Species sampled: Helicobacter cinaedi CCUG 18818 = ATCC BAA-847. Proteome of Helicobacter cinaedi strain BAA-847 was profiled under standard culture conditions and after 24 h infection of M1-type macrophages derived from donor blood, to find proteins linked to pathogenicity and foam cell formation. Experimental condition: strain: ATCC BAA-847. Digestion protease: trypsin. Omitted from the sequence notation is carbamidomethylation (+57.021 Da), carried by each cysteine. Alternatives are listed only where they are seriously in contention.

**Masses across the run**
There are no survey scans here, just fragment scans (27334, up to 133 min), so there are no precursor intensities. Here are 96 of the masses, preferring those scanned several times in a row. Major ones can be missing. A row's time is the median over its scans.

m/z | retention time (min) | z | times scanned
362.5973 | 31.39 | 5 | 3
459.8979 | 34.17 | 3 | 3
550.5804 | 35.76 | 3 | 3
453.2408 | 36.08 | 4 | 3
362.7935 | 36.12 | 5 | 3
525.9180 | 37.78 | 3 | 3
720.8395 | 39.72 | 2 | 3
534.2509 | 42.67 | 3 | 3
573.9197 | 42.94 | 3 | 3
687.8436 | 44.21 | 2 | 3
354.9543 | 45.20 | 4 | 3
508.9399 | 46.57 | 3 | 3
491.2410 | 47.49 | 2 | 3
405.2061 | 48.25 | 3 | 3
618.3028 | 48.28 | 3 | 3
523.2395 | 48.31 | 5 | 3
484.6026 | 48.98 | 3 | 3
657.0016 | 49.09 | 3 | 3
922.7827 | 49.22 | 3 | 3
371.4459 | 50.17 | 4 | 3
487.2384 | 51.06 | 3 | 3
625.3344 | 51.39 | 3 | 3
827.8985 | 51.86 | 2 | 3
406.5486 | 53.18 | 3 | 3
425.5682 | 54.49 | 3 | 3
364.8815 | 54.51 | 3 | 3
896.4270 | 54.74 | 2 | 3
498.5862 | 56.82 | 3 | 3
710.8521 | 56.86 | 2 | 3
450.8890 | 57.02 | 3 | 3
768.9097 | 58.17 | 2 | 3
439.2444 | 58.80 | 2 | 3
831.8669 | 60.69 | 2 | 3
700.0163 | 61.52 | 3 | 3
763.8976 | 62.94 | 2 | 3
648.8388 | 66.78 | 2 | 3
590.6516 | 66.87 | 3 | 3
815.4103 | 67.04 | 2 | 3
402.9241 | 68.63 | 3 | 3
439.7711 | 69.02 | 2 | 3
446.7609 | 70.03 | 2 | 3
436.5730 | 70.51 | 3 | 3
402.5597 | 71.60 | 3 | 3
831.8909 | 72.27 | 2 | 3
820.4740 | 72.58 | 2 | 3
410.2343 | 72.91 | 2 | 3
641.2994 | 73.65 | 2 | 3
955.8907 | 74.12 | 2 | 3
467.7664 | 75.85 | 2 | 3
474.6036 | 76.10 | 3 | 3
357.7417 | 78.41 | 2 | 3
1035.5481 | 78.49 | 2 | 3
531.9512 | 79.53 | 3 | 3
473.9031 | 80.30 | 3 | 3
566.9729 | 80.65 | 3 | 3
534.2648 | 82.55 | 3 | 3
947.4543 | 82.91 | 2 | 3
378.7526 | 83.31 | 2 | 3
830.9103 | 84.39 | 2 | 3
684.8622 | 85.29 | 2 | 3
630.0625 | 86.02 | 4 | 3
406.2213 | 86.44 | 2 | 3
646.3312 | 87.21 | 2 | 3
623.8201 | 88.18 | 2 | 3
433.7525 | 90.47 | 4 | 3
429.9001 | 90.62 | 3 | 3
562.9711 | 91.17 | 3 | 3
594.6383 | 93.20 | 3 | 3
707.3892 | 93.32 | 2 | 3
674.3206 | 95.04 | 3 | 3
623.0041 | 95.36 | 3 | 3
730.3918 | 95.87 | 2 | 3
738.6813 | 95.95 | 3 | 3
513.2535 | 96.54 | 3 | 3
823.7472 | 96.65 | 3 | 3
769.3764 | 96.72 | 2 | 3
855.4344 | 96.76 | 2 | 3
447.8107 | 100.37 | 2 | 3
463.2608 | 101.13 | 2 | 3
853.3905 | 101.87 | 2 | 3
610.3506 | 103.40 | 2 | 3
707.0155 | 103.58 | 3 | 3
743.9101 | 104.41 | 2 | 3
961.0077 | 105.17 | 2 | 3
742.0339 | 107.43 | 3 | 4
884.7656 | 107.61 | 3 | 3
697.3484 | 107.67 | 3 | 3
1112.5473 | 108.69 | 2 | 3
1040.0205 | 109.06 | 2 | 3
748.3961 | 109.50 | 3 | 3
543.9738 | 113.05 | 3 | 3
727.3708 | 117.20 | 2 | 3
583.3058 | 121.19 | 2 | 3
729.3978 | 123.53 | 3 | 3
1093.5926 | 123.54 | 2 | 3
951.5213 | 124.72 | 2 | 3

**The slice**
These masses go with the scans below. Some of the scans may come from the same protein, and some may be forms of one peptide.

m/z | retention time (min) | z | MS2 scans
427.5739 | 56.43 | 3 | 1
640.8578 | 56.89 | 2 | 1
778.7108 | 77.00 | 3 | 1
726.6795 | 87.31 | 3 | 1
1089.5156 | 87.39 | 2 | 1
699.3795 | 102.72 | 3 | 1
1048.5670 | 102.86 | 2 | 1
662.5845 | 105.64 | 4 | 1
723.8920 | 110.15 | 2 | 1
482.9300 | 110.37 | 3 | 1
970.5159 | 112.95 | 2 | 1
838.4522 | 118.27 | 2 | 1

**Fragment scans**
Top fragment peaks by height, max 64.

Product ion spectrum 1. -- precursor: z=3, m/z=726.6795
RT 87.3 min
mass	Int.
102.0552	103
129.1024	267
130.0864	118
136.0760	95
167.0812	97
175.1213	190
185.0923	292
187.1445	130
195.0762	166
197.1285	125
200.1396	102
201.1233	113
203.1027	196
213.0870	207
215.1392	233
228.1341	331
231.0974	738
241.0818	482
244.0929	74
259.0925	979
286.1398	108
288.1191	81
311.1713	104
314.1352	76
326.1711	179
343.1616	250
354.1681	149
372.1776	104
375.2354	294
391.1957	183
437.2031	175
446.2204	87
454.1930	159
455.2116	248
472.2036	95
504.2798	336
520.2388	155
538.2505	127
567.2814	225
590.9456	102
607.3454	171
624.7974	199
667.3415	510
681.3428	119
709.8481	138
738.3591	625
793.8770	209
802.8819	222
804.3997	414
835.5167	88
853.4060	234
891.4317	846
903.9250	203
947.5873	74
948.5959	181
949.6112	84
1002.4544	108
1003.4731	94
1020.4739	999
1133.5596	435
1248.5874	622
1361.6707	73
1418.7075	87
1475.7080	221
Possible sequences:
1) EEITTEGGLDIESHYESIR, probability 0.99
Source protein: Pyridoxine 5'-phosphate synthase (pdxJ, A0AAI8QHU6)
Fragment assignments: 175.1213 y1+; 375.2354 y3+; 504.2798 y4+; 667.3415 y5+; 804.3997 y6+; 891.4317 y7+; 446.2204 y7++; 1020.4739 y8+; 1133.5596 y9+; 567.2814 y9++; 1248.5874 y10+; 624.7974 y10++; 1361.6707 y11+; 681.3428 y11++; 709.8481 y12++; 1475.7080 y13+; 738.3591 y13++; 802.8819 y14++; 853.4060 y15++; 903.9250 y16++; 259.0925 b2+; 372.1776 b3+; 1002.4544 b18++; 793.8770 y14-H2O++; 241.0818 b2-H2O+; 354.1681 b3-H2O+; 455.2116 b4-H2O+; 102.0552 a1+; 231.0974 a2+; 185.0923 int(TT-H2O); 187.1445 int(IT-CO); 197.1285 int(IT-H2O); 201.1233 int(SI); 203.1027 int(TT); 215.1392 int(IT); 228.1341 int(GGL); 244.0929 int(EGG); 286.1398 int(GLD); 288.1191 int(TEG); 343.1616 int(GGLD); 136.0760 Imm-Y

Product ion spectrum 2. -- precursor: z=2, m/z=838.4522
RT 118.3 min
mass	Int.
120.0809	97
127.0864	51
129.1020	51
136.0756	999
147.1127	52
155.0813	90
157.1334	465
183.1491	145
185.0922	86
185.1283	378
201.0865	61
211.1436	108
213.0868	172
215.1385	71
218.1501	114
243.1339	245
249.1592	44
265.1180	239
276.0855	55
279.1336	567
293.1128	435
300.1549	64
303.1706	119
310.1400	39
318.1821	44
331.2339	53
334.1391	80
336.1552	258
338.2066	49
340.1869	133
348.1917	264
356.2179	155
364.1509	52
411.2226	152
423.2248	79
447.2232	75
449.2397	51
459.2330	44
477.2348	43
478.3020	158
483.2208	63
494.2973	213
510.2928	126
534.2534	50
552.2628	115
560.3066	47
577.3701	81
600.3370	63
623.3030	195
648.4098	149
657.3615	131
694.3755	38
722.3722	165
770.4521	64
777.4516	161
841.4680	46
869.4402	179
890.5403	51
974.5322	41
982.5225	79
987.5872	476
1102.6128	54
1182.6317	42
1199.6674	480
Possible sequences:
1) AIYEPDPLEAVFIAK, probability 0.99
Source protein: Pyridoxine 5'-phosphate synthase (pdxJ, A0AAI8QHU6)
Fragment assignments: 147.1127 y1+; 218.1501 y2+; 331.2339 y3+; 478.3020 y4+; 577.3701 y5+; 648.4098 y6+; 777.4516 y7+; 890.5403 y8+; 987.5872 y9+; 494.2973 y9++; 1102.6128 y10+; 1199.6674 y11+; 600.3370 y11++; 185.1283 b2+; 348.1917 b3+; 477.2348 b4+; 129.1020 y1-H2O+; 1182.6317 y11-NH3+; 157.1334 a2+; 449.2397 a4+; 183.1491 int(PL-CO); 185.0922 int(PD-CO); 201.0865 int(EA); 211.1436 int(PL); 213.0868 int(PD); 215.1385 int(LE-CO); 243.1339 int(LE); 265.1180 int(YE-CO); 293.1128 int(YE); 300.1549 int(EAV); 310.1400 int(PDP); 318.1821 int(AVF); 340.1869 int(PLE); 411.2226 int(PLEA); 423.2248 int(PDPL); 447.2232 int(EAVF); 510.2928 int(PLEAV); 552.2628 int(PDPLE); 623.3030 int(PDPLEA); 657.3615 int(PLEAVF); 120.0809 Imm-F; 136.0756 Imm-Y

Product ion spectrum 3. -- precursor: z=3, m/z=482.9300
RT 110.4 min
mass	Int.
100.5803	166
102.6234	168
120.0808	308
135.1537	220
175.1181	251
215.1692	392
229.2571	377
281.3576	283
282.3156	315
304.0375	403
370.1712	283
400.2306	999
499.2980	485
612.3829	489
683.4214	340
Possible sequences:
1) VIDYLCAIVPQR, probability 0.90
Source protein: Pyridoxine 5'-phosphate synthase (pdxJ, A0AAI8QHU6)
Fragment assignments: 175.1181 y1+; 400.2306 y3+; 499.2980 y4+; 612.3829 y5+; 683.4214 y6+

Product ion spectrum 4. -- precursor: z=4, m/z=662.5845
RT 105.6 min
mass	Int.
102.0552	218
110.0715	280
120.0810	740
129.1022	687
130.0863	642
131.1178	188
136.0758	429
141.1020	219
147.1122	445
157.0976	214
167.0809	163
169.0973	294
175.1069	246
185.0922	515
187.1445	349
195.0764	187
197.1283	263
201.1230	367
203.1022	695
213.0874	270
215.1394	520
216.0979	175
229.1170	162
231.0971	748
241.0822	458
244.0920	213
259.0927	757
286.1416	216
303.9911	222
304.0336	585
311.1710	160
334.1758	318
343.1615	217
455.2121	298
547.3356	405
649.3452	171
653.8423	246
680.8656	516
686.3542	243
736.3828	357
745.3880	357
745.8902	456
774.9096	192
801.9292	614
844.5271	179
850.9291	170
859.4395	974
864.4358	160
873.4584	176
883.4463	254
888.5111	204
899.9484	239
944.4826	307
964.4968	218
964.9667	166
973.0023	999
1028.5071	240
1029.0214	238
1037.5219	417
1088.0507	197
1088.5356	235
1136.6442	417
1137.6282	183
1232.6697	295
Compared with scan 1, this peptide measures about 469.29 Da heavier. Shared peaks include scan 1's b2+. Moved by the same mass, divided by the ion's charge: that scan's y3+ to 844.5271 (y7+ here), y5+ to 1136.6442 (y9+ here), y7++ to 680.8656 (y11++ here), y9++ to 801.9292 (y13++ here), y10++ to 859.4395 (y14++ here).
Possible sequences:
1) EEITTEGGLDIESHYESIREVLK, probability 0.99
Source protein: Pyridoxine 5'-phosphate synthase (pdxJ, A0AAI8QHU6)
Fragment assignments: 147.1122 y1+; 844.5271 y7+; 1136.6442 y9+; 680.8656 y11++; 745.3880 y12++; 801.9292 y13++; 859.4395 y14++; 944.4826 y16++; 973.0023 y17++; 1037.5219 y18++; 1088.0507 y19++; 259.0927 b2+; 129.1022 y1-H2O+; 130.0863 y1-NH3+; 736.3828 y12-H2O++; 850.9291 y14-NH3++; 964.4968 y17-NH3++; 1028.5071 y18-H2O++; 1029.0214 y18-NH3++; 241.0822 b2-H2O+; 455.2121 b4-H2O+; 102.0552 a1+; 231.0971 a2+; 175.1069 int(TT-CO); 185.0922 int(TT-H2O); 187.1445 int(IT-CO); 197.1283 int(IT-H2O); 201.1230 int(SI); 203.1022 int(TT); 215.1394 int(IT); 229.1170 int(LD); 244.0920 int(EGG); 286.1416 int(GLD); 343.1615 int(GGLD); 110.0715 Imm-H; 136.0758 Imm-Y; 745.8902 y12++ isotope

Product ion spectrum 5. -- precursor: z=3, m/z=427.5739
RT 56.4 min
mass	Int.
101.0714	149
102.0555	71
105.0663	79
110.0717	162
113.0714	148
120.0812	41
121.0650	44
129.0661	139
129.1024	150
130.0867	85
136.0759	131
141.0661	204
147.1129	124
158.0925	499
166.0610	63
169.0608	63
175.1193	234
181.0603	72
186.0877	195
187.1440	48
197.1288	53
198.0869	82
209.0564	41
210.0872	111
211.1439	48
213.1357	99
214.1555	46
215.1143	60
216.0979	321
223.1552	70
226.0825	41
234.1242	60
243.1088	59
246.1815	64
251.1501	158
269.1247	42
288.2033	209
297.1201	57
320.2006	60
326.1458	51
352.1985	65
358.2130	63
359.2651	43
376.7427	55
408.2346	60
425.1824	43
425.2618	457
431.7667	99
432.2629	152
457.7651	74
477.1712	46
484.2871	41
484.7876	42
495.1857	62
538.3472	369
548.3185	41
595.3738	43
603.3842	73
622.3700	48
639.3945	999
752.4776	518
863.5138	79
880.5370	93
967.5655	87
Possible sequences:
1) NAGASQITLHLR, probability 0.99
Source protein: Pyridoxine 5'-phosphate synthase (pdxJ, A0AAI8QHU6)
Fragment assignments: 175.1193 y1+; 288.2033 y2+; 425.2618 y3+; 213.1357 y3++; 538.3472 y4+; 639.3945 y5+; 320.2006 y5++; 752.4776 y6+; 376.7427 y6++; 880.5370 y7+; 967.5655 y8+; 484.2871 y8++; 548.3185 y10++; 186.0877 b2+; 243.1088 b3+; 408.2346 y3-NH3+; 622.3700 y5-NH3+; 863.5138 y7-NH3+; 431.7667 y7-H2O++; 432.2629 y7-NH3++; 169.0608 b2-NH3+; 226.0825 b3-NH3+; 297.1201 b4-NH3+; 158.0925 a2+; 215.1143 a3+; 129.0661 int(AG); 198.0869 int(SQ-H2O); 216.0979 int(SQ); 223.1552 int(LH-CO); 251.1501 int(LH); 352.1985 int(TLH); 101.0714 Imm-Q; 110.0717 Imm-H; 484.7876 y8++ isotope

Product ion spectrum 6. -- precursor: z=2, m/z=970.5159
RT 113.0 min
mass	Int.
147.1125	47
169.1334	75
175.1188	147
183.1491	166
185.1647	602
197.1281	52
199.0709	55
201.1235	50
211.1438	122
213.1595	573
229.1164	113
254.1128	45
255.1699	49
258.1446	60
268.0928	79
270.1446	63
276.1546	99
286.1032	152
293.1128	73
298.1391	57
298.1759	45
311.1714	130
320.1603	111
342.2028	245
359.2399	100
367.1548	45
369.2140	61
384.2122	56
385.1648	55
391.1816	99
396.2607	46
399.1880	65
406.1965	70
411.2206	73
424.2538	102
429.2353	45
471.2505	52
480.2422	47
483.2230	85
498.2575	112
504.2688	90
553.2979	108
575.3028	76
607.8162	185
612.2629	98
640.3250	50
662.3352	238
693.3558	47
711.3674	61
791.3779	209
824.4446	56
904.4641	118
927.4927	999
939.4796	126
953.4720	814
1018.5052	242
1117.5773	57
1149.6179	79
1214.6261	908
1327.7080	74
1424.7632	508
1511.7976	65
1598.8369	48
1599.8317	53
Possible sequences:
1) IVESSPLPVNIESALDEK, probability 0.99
Source protein: Pyridoxine 5'-phosphate synthase (pdxJ, A0AAI8QHU6)
Fragment assignments: 147.1125 y1+; 276.1546 y2+; 391.1816 y3+; 504.2688 y4+; 575.3028 y5+; 662.3352 y6+; 791.3779 y7+; 904.4641 y8+; 1018.5052 y9+; 1117.5773 y10+; 1214.6261 y11+; 607.8162 y11++; 1327.7080 y12+; 1424.7632 y13+; 1511.7976 y14+; 1598.8369 y15+; 213.1595 b2+; 342.2028 b3+; 429.2353 b4+; 258.1446 y2-H2O+; 411.2206 b4-H2O+; 498.2575 b5-H2O+; 185.1647 a2+; 169.1334 int(PV-CO); 183.1491 int(PL-CO); 197.1281 int(PV); 201.1235 int(VE-CO); 211.1438 int(PL); 229.1164 int(VE); 298.1759 int(SPL); 311.1714 int(PVN); 424.2538 int(LPVN); 553.2979 int(PVNIE); 1599.8317 y15+ isotope

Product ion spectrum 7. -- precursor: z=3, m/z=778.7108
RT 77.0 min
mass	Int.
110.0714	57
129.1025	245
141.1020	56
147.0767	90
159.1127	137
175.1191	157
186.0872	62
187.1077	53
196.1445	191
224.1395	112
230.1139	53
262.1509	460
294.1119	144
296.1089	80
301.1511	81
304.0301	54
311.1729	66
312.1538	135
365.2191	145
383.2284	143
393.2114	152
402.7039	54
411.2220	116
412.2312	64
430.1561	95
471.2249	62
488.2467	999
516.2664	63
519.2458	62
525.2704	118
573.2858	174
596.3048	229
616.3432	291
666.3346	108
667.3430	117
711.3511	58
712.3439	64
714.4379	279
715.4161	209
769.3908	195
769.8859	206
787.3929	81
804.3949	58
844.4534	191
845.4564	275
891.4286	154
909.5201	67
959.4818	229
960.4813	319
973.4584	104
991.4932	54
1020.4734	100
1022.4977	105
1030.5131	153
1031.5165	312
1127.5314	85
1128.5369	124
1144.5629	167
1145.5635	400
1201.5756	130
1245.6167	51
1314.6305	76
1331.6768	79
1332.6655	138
Relative to scan 1, this peptide measures about 156.09 Da heavier. Shared peaks include that scan's y1+, y5+, y6+, y7+ and y8+.
Possible sequences:
1) REEITTEGGLDIESHYESIR, probability 0.90
Source protein: Pyridoxine 5'-phosphate synthase (pdxJ, A0AAI8QHU6)
Fragment assignments: 175.1191 y1+; 667.3430 y5+; 804.3949 y6+; 402.7039 y6++; 891.4286 y7+; 1020.4734 y8+; 960.4813 y17++; 973.4584 b9+; 1201.5756 b11+; 1314.6305 b12+; 110.0714 Imm-H

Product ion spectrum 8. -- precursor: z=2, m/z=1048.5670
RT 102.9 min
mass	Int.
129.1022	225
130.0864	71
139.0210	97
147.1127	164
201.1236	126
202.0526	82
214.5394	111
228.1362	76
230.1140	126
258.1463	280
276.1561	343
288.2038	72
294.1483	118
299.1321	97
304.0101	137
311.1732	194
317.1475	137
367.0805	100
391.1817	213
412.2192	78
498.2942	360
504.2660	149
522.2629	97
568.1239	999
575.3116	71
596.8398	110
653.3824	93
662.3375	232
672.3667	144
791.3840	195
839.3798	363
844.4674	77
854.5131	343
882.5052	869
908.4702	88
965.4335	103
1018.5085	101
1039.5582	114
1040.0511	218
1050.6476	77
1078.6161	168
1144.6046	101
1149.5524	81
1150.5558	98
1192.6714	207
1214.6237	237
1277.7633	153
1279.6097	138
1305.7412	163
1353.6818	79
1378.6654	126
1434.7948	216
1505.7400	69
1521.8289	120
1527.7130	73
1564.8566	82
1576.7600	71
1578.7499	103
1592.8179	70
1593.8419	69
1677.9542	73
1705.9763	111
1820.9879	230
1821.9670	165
Compared with scan 6, the neutral mass is about 156.10 Da heavier. The peaks in common include that scan's y2+, y3+, y4+, y5+, y6+, y7+, y9+ and y11+.
Possible sequences:
1) RIVESSPLPVNIESALDEK, probability 0.99
Source protein: Pyridoxine 5'-phosphate synthase (pdxJ, A0AAI8QHU6)
Fragment assignments: 147.1127 y1+; 276.1561 y2+; 391.1817 y3+; 504.2660 y4+; 575.3116 y5+; 662.3375 y6+; 791.3840 y7+; 1018.5085 y9+; 1214.6237 y11+; 672.3667 b6+; 882.5052 b8+; 1078.6161 b10+; 1192.6714 b11+; 596.8398 b11++; 1305.7412 b12+; 653.3824 b12++; 1434.7948 b13+; 1521.8289 b14+; 1820.9879 b17+; 129.1022 y1-H2O+; 130.0864 y1-NH3+; 258.1463 y2-H2O+; 844.4674 b16-H2O++; 854.5131 a8+; 1277.7633 a12+; 1039.5582 precursor-H2O++; 1040.0511 precursor-NH3++; 228.1362 int(NI); 311.1732 int(PVN)

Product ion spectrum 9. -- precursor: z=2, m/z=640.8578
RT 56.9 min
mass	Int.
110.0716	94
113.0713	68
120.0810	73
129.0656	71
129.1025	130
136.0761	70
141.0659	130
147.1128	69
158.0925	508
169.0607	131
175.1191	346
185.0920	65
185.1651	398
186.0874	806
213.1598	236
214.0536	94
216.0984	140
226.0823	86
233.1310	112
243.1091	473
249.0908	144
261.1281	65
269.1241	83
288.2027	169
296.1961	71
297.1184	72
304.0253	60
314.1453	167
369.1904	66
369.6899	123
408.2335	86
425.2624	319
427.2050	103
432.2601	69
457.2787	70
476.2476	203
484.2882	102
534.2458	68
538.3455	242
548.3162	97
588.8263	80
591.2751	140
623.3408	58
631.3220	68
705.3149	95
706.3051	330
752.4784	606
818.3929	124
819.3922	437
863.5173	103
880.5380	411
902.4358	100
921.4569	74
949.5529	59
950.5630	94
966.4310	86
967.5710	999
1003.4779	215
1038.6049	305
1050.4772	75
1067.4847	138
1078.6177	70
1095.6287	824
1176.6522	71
Same neutral mass as scan 5, at another charge and at about the same time. The peaks in common include that scan's y2+, y3+, y4+, y6+, y7+, y8+, y8++ and y10++.
Possible sequences:
1) NAGASQITLHLR, probability 0.99
Source protein: Pyridoxine 5'-phosphate synthase (pdxJ, A0AAI8QHU6)
Fragment assignments: 175.1191 y1+; 288.2027 y2+; 425.2624 y3+; 538.3455 y4+; 752.4784 y6+; 880.5380 y7+; 967.5710 y8+; 484.2882 y8++; 1038.6049 y9+; 1095.6287 y10+; 548.3162 y10++; 186.0874 b2+; 243.1091 b3+; 314.1453 b4+; 408.2335 y3-NH3+; 863.5173 y7-NH3+; 432.2601 y7-NH3++; 949.5529 y8-H2O+; 169.0607 b2-NH3+; 226.0823 b3-NH3+; 297.1184 b4-NH3+; 158.0925 a2+; 129.0656 int(AG); 216.0984 int(SQ); 110.0716 Imm-H

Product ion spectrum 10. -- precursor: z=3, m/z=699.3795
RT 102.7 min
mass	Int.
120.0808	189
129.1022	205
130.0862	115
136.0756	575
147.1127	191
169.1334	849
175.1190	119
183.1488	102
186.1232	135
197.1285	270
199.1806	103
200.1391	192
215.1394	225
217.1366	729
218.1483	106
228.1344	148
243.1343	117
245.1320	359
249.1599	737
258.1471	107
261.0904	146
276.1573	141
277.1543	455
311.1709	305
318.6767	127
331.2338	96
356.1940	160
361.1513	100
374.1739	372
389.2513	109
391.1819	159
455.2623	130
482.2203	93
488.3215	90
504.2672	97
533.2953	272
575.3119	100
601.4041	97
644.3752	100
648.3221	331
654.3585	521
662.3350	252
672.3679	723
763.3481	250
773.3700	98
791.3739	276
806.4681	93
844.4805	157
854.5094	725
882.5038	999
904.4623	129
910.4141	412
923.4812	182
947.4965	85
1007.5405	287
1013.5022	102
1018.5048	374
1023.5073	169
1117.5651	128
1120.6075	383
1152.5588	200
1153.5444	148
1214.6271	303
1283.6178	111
Same neutral mass as scan 8, at another charge and at about the same time. Recurring here: scan 8's y1+, y2+, y3+, y4+, y6+, y7+, y9+ and y11+.
Possible sequences:
1) RIVESSPLPVNIESALDEK, probability 0.99
Source protein: Pyridoxine 5'-phosphate synthase (pdxJ, A0AAI8QHU6)
Fragment assignments: 147.1127 y1+; 276.1573 y2+; 391.1819 y3+; 504.2672 y4+; 662.3350 y6+; 791.3739 y7+; 904.4623 y8+; 1018.5048 y9+; 1117.5651 y10+; 1214.6271 y11+; 672.3679 b6+; 882.5038 b8+; 129.1022 y1-H2O+; 130.0862 y1-NH3+; 258.1471 y2-H2O+; 773.3700 y7-H2O+; 654.3585 b6-H2O+; 644.3752 b12-H2O++; 854.5094 a8+; 311.1709 int(PVN)

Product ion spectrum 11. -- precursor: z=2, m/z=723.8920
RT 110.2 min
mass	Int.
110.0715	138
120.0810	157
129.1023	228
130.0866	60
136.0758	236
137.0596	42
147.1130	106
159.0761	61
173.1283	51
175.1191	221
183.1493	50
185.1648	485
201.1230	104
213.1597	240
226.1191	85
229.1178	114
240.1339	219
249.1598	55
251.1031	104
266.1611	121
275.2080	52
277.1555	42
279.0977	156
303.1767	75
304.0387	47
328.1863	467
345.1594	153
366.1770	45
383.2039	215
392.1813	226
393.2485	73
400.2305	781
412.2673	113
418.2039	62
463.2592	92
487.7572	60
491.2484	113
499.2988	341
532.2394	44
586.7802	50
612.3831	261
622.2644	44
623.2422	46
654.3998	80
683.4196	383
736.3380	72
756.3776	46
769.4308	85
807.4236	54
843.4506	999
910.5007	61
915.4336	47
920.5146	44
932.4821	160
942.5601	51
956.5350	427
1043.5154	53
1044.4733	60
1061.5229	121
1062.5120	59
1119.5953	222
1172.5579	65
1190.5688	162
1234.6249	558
Same neutral mass as scan 3, at another charge and at about the same time. Shared peaks include scan 3's y1+, y3+, y4+, y5+ and y6+.
Possible sequences:
1) VIDYLCAIVPQR, probability 0.99
Source protein: Pyridoxine 5'-phosphate synthase (pdxJ, A0AAI8QHU6)
Fragment assignments: 175.1191 y1+; 303.1767 y2+; 400.2305 y3+; 499.2988 y4+; 612.3831 y5+; 683.4196 y6+; 843.4506 y7+; 956.5350 y8+; 1119.5953 y9+; 1234.6249 y10+; 213.1597 b2+; 328.1863 b3+; 491.2484 b4+; 383.2039 y3-NH3+; 185.1648 a2+; 201.1230 int(ID-CO); 226.1191 int(PQ); 229.1178 int(ID); 249.1598 int(YL-CO); 251.1031 int(DY-CO); 277.1555 int(YL); 279.0977 int(DY); 345.1594 int(LCA); 392.1813 int(IDY); 136.0758 Imm-Y

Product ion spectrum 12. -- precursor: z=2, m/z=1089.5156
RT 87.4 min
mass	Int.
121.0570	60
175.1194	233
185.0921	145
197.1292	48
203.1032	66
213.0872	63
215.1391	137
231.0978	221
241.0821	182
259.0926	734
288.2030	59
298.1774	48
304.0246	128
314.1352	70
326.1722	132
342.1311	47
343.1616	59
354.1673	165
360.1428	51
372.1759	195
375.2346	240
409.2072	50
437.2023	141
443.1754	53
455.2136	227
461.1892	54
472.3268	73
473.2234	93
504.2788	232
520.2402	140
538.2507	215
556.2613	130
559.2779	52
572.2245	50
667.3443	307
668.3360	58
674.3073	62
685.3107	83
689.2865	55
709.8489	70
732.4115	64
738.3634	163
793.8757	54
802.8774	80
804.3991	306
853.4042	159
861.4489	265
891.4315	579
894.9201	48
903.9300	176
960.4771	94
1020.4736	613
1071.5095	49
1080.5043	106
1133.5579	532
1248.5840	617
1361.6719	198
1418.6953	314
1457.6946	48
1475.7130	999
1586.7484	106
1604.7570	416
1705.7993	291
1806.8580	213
Same neutral mass as scan 1, at another charge and at about the same time. The peaks in common include that scan's y10+, y11+, y12++, y13+, y13++, y14++, y15++ and y16++.
Possible sequences:
1) EEITTEGGLDIESHYESIR, probability 0.99
Source protein: Pyridoxine 5'-phosphate synthase (pdxJ, A0AAI8QHU6)
Fragment assignments: 175.1194 y1+; 288.2030 y2+; 375.2346 y3+; 504.2788 y4+; 667.3443 y5+; 804.3991 y6+; 891.4315 y7+; 1020.4736 y8+; 1133.5579 y9+; 1248.5840 y10+; 1361.6719 y11+; 1418.6953 y12+; 709.8489 y12++; 1475.7130 y13+; 738.3634 y13++; 1604.7570 y14+; 802.8774 y14++; 1705.7993 y15+; 853.4042 y15++; 1806.8580 y16+; 903.9300 y16++; 960.4771 y17++; 259.0926 b2+; 372.1759 b3+; 473.2234 b4+; 1457.6946 y13-H2O+; 1586.7484 y14-H2O+; 793.8757 y14-H2O++; 894.9201 y16-H2O++; 241.0821 b2-H2O+; 354.1673 b3-H2O+; 455.2136 b4-H2O+; 556.2613 b5-H2O+; 685.3107 b6-H2O+; 231.0978 a2+; 1080.5043 precursor-H2O++; 185.0921 int(TT-H2O); 197.1292 int(IT-H2O); 203.1032 int(TT); 215.1391 int(IT); 343.1616 int(GGLD)

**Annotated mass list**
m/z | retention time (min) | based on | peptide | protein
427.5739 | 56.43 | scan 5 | NAGASQITLHLR | pdxJ
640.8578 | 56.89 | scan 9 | NAGASQITLHLR | pdxJ
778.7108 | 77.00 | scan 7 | REEITTEGGLDIESHYESIR | pdxJ
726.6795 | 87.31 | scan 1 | EEITTEGGLDIESHYESIR | pdxJ
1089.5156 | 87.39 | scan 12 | EEITTEGGLDIESHYESIR | pdxJ
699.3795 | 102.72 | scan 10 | RIVESSPLPVNIESALDEK | pdxJ
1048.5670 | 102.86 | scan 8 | RIVESSPLPVNIESALDEK | pdxJ
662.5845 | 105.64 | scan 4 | EEITTEGGLDIESHYESIREVLK | pdxJ
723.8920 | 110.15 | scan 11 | VIDYLCAIVPQR | pdxJ
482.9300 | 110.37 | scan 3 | VIDYLCAIVPQR | pdxJ
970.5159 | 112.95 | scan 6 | IVESSPLPVNIESALDEK | pdxJ
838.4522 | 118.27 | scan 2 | AIYEPDPLEAVFIAK | pdxJ

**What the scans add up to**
- Scans 1, 2, 3, 4, 5, 6, 7, 8, 9, 10, 11 and 12: 8 peptides of Pyridoxine 5'-phosphate synthase (pdxJ, A0AAI8QHU6). These scans cover residues 18-44, 57-87 and 95-118 of its 265 residues.